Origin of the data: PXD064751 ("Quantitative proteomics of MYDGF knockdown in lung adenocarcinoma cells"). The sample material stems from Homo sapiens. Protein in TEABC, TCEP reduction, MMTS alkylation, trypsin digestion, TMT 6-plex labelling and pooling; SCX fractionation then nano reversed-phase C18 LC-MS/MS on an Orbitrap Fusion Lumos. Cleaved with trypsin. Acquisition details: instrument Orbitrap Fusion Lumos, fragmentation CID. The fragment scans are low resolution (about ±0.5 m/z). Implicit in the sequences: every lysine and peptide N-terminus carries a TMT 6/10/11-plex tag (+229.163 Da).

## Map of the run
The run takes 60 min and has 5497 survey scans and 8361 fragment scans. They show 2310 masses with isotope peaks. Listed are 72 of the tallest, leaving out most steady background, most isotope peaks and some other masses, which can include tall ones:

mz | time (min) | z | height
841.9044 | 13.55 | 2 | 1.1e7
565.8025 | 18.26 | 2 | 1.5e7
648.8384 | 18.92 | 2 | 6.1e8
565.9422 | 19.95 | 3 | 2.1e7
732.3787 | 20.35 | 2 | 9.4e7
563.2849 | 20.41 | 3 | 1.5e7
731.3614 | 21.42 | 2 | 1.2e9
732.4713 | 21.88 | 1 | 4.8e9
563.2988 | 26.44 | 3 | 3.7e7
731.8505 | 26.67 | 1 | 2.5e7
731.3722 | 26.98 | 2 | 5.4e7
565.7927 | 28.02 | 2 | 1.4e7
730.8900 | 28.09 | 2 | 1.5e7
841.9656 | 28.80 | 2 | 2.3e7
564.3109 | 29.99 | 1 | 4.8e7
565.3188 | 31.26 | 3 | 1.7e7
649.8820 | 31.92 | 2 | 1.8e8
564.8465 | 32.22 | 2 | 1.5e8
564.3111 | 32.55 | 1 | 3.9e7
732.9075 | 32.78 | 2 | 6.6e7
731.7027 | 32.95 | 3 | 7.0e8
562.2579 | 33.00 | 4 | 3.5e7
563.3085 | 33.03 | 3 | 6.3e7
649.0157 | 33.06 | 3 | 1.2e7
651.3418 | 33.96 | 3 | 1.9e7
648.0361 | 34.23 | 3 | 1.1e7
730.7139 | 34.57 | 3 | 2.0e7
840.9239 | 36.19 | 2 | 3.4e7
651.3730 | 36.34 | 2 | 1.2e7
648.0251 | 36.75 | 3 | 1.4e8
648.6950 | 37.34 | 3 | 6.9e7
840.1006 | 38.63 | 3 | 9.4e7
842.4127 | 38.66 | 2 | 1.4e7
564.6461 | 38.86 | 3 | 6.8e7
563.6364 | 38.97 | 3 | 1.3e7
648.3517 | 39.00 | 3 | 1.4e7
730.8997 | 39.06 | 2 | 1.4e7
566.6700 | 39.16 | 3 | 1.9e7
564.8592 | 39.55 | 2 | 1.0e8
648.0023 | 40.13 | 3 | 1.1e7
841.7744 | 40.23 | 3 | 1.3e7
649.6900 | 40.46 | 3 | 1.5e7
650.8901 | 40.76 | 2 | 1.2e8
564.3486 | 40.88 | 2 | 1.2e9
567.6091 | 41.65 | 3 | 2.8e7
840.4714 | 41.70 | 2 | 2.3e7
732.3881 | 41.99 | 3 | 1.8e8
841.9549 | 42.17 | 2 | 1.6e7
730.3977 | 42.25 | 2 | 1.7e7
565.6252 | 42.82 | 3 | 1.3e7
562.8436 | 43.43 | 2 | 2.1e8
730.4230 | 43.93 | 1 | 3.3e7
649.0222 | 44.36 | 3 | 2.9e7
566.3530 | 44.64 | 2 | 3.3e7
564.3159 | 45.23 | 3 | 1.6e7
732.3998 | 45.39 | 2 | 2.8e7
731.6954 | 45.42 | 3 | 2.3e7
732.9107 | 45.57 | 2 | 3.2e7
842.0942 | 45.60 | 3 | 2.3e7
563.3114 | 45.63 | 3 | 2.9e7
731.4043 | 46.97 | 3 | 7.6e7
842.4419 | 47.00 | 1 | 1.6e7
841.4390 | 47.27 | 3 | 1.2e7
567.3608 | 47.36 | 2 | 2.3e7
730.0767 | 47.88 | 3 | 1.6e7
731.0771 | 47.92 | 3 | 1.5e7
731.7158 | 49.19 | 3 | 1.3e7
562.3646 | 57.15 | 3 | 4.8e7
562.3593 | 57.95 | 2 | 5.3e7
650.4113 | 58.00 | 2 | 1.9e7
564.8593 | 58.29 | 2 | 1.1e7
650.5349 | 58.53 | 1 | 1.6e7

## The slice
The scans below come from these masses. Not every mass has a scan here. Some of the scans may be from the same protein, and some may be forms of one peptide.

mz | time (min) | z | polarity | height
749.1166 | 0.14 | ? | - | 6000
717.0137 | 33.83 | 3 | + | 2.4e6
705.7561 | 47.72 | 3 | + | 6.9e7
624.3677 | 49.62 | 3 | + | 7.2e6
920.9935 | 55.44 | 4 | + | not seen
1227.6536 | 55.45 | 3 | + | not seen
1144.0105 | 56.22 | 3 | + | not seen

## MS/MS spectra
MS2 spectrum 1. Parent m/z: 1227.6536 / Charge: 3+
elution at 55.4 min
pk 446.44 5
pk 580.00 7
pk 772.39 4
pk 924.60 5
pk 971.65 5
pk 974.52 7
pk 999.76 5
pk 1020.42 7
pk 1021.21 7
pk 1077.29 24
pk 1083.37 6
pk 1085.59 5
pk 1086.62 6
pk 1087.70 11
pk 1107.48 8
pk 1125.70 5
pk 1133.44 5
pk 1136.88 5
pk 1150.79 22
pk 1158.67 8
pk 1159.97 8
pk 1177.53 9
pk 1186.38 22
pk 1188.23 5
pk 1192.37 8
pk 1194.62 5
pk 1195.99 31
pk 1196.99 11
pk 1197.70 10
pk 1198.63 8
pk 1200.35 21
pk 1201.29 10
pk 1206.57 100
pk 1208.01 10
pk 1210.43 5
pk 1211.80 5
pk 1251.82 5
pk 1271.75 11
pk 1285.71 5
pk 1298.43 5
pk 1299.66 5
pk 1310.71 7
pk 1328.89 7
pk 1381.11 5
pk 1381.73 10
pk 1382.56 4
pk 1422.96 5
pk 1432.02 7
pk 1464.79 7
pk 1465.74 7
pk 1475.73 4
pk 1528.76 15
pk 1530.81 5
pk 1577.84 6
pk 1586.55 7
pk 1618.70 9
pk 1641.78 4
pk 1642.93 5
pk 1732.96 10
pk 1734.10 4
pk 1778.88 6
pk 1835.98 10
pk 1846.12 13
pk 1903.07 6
Fragment matches: y11 (1197.70); y12 (1310.71); y13 (1381.73); y14 (1528.76); y15 (1641.78); y16 (1778.88); y17 (1835.98); y32^2 (1618.70); b2 (446.44); b8 (974.52); b9 (1087.70); b10 (1158.67); b11 (1271.75); b12 (1328.89); b16 (1732.96); b17 (1846.12); b18 (1903.07); b20^2 (1077.29); b21^2 (1150.79); b22^2 (1186.38); b26^2 (1432.02); b6-H2O (772.39); b26-H2O^2 (1422.96); y22^2 or b22-H2O^2 (1177.53); y11 M+1 (1198.63); y13 M+1 (1382.56); y15 M+1 (1642.93); b16 M+1 (1734.10)
Peptide matches:
1) TDVTGSIALAIGFSVAIGHLFAINYTGASM[+15.9949]NPAR [0.99]
Protein: Aquaporin-4 (AQP4, P55087)

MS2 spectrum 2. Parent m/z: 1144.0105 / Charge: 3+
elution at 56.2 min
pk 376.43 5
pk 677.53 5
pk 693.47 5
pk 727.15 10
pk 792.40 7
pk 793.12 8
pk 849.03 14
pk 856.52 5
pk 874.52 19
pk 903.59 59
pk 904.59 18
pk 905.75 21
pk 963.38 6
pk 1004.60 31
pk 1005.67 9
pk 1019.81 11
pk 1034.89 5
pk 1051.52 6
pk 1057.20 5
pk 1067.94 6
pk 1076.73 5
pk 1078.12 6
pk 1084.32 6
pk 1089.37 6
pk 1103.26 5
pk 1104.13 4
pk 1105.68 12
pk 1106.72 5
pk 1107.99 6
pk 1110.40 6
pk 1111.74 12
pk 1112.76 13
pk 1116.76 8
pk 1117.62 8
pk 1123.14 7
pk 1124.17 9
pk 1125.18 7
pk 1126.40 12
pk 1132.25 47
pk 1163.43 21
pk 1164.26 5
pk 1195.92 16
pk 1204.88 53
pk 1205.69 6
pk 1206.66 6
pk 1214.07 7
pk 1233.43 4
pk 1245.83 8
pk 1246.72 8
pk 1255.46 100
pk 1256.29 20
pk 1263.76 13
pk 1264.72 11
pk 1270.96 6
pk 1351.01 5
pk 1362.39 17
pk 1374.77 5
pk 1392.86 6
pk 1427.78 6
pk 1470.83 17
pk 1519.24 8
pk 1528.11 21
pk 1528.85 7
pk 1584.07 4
Fragment matches: y4 (693.47); y6 (903.59); y7 (1004.60); y8 (1105.68); y9 (1206.66); y10 (1263.76); y11 (1392.86); b6 (874.52); b12 (1470.83); b13 (1584.07); b14^2 (849.03); b15^2 (905.75); b17^2 (1019.81); b18^2 (1084.32); b19^2 (1112.76); b20^2 (1163.43); b27^2 (1528.11); y10-H2O (1245.83); y11-H2O (1374.77); b6-H2O (856.52); b21-H2O^2 (1204.88); b22-H2O^2 (1255.46); y6 M+1 (904.59); y7 M+1 (1005.67); y8 M+1 (1106.72); y10 M+1 (1264.72)
Peptide matches:
1) M[+15.9949]VVLSVPAEVTVILLDIEGTTTPIAFVK [0.90]
Protein: Enolase-phosphatase E1 (ENOPH1, Q9UHY7)

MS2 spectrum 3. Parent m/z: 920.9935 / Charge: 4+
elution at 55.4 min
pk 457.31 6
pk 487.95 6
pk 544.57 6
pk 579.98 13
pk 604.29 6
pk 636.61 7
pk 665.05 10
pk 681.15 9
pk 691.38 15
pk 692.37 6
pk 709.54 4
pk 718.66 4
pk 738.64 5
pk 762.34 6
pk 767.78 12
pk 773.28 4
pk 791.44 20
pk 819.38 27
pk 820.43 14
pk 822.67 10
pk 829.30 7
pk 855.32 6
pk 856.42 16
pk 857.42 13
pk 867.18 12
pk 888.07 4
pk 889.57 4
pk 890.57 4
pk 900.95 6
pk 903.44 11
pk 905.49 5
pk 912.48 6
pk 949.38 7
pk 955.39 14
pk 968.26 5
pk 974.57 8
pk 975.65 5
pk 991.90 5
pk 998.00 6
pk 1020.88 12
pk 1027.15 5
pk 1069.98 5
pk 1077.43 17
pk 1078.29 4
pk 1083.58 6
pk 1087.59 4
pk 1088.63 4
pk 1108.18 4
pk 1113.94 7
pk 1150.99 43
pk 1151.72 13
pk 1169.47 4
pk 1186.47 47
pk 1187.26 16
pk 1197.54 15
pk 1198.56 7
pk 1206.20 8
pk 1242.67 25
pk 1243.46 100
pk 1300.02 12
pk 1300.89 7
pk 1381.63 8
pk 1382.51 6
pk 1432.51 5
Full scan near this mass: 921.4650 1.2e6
Same neutral mass as scan 1, in a different charge state and at about the same time. Shared peaks include that scan's b8, b9, b20^2, b21^2, b22^2, y11 and y13.
Fragment matches: y4 (457.31); y5 (604.29); y6 (691.38); y7 (762.34); y8 (819.38); y10 (1083.58); y11 (1197.54); y13 (1381.63); b8 (974.57); b9 (1087.59); b10^2 (579.98); b12^2 (665.05); b16^2 (867.18); b19^2 (1020.88); b20^2 (1077.43); b21^2 (1150.99); b22^2 (1186.47); b23^2 (1242.67); b24^2 (1300.02); y6 M+1 (692.37); y8 M+1 (820.43); b8 M+1 (975.65); y11 M+1 (1198.56); y13 M+1 (1382.51)
Peptide matches:
1) TDVTGSIALAIGFSVAIGHLFAINYTGASM[+15.9949]NPAR [0.90]
Protein: Aquaporin-4 (AQP4, P55087)

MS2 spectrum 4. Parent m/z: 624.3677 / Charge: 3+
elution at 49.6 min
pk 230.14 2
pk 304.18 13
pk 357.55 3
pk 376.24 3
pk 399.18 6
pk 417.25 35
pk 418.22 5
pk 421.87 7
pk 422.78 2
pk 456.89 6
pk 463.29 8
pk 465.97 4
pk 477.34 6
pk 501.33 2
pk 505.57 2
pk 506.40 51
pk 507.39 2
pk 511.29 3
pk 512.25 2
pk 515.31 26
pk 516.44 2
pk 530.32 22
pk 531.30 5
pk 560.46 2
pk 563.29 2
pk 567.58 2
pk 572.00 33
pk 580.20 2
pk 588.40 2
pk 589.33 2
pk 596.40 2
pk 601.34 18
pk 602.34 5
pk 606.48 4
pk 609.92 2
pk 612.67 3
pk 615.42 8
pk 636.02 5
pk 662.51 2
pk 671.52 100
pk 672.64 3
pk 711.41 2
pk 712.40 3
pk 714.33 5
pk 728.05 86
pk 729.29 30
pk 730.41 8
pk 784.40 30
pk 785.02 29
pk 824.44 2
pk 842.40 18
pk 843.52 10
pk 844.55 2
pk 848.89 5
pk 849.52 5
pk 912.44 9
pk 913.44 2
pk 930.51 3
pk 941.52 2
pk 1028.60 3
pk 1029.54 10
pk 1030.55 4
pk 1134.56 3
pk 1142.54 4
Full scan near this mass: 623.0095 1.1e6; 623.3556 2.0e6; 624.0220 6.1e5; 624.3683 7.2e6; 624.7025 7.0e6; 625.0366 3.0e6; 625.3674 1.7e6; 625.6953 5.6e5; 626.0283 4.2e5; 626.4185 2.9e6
Fragment matches: y2 (304.18); y3 (417.25); y4 (530.32); y5 (601.34); y7 (842.40); y7^2 (421.87); y8 (941.52); y9 (1028.60); b3 (501.33); b4 (615.42); b5 (714.33); b7 (930.51); b8 (1029.54); b9 (1142.54); b9^2 (572.00); b10^2 (636.02); b11^2 (671.52); b12^2 (728.05); b13^2 (784.40); y3-H2O (399.18); y6-H2O (711.41); y6-NH3 (712.40); b7-H2O (912.44); b7-H2O^2 (456.89); b8-H2O^2 (506.40); y3 M+1 (418.22); y4 M+1 (531.30); y5 M+1 (602.34); b8 M+1 (1030.55)
Peptide matches:
1) LGTNVESVLQAIIER [0.99]
Protein: Translation factor GUF1, mitochondrial (GUF1, Q8N442)

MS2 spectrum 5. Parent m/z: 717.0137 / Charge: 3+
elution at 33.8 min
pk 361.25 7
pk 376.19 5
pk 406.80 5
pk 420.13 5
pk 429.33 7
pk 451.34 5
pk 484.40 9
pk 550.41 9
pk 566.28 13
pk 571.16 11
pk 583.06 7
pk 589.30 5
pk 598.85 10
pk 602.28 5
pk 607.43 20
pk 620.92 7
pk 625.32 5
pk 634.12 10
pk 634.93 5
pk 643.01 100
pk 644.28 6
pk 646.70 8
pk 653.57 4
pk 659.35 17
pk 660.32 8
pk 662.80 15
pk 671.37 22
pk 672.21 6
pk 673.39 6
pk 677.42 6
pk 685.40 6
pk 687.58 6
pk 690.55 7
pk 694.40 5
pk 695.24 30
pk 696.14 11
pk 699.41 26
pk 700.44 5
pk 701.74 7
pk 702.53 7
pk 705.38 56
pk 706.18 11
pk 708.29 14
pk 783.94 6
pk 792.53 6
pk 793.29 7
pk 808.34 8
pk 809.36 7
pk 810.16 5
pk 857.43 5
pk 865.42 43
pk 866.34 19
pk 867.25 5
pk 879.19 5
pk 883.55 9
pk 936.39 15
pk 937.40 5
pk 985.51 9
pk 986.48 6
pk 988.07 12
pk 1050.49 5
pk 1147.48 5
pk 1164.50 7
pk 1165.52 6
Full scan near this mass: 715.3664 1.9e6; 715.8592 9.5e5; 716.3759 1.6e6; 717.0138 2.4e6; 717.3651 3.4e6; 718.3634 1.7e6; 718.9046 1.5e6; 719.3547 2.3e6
Fragment matches: y3 (451.34); y4 (566.28); y5 (695.24); y6 (808.34); y7 (865.42); y8 (936.39); y9 (1050.49); y10 (1164.50); y11^2 (646.70); b3 (659.35); b5 (857.43); b6 (985.51); b7^2 (550.41); b8^2 (607.43); b9^2 (643.01); b10^2 (671.37); b12^2 (792.53); b15^2 (988.07); y10-NH3 (1147.48); b9-H2O^2 (634.12); b10-H2O^2 or b10-NH3^2 (662.80); b3 M+1 (660.32); y5 M+1 (696.14); y7 M+1 (866.34); y8 M+1 (937.40); b6 M+1 (986.48); y10 M+1 (1165.52)
Peptide matches:
1) WENPTQNNAGLEDFER [0.99]
Protein: cAMP-dependent protein kinase catalytic subunit beta (PRKACB, P22694)

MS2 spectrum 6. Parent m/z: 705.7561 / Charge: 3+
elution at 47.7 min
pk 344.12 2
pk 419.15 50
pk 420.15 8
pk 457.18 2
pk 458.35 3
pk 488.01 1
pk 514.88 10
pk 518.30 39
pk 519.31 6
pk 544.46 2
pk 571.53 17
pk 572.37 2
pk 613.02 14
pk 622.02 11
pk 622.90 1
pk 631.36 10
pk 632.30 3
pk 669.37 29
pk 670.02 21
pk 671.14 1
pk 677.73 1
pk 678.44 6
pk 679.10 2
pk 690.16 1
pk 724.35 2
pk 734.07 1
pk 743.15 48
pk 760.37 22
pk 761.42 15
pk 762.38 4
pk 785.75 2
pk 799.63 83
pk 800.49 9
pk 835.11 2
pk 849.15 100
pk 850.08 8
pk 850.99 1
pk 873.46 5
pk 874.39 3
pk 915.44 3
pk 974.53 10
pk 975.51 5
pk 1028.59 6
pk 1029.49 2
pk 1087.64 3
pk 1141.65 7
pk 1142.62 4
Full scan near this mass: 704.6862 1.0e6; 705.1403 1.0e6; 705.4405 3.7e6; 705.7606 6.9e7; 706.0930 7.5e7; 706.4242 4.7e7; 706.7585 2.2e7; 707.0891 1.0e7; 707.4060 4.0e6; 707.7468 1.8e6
Fragment matches: y3 (419.15); y4 (518.30); y5 (631.36); y6 (760.37); y7 (873.46); y8 (974.53); y9 (1087.64); b7 (915.44); b8 (1028.59); b8^2 (514.88); b9 (1141.65); b9^2 (571.53); b10^2 (622.02); b12^2 (743.15); b13^2 (799.63); b14^2 (849.15); b10-H2O^2 (613.02); y3 M+1 (420.15); y4 M+1 (519.31); y5 M+1 (632.30); y7 M+1 (874.39); y8 M+1 (975.51); b8 M+1 (1029.49); b9 M+1 (1142.62)
Peptide matches:
1) VLTM[+15.9949]APGLITLEIVPFR [0.99]
Protein: Bifunctional 3'-phosphoadenosine 5'-phosphosulfate synthase 1 (PAPSS1, O43252)

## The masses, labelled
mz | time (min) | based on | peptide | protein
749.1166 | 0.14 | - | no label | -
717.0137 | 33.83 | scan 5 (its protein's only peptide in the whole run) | WENPTQNNAGLEDFER | PRKACB (rests on one peptide)
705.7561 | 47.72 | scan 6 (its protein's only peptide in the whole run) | VLTM[+15.9949]APGLITLEIVPFR | PAPSS1 (rests on one peptide)
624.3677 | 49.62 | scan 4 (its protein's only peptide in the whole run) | LGTNVESVLQAIIER | GUF1 (rests on one peptide)
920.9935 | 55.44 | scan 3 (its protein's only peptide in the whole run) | TDVTGSIALAIGFSVAIGHLFAINYTGASM[+15.9949]NPAR | AQP4 (rests on one peptide)
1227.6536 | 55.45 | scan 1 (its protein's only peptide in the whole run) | TDVTGSIALAIGFSVAIGHLFAINYTGASM[+15.9949]NPAR | AQP4 (rests on one peptide)
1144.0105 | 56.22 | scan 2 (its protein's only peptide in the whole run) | M[+15.9949]VVLSVPAEVTVILLDIEGTTTPIAFVK | ENOPH1 (rests on one peptide)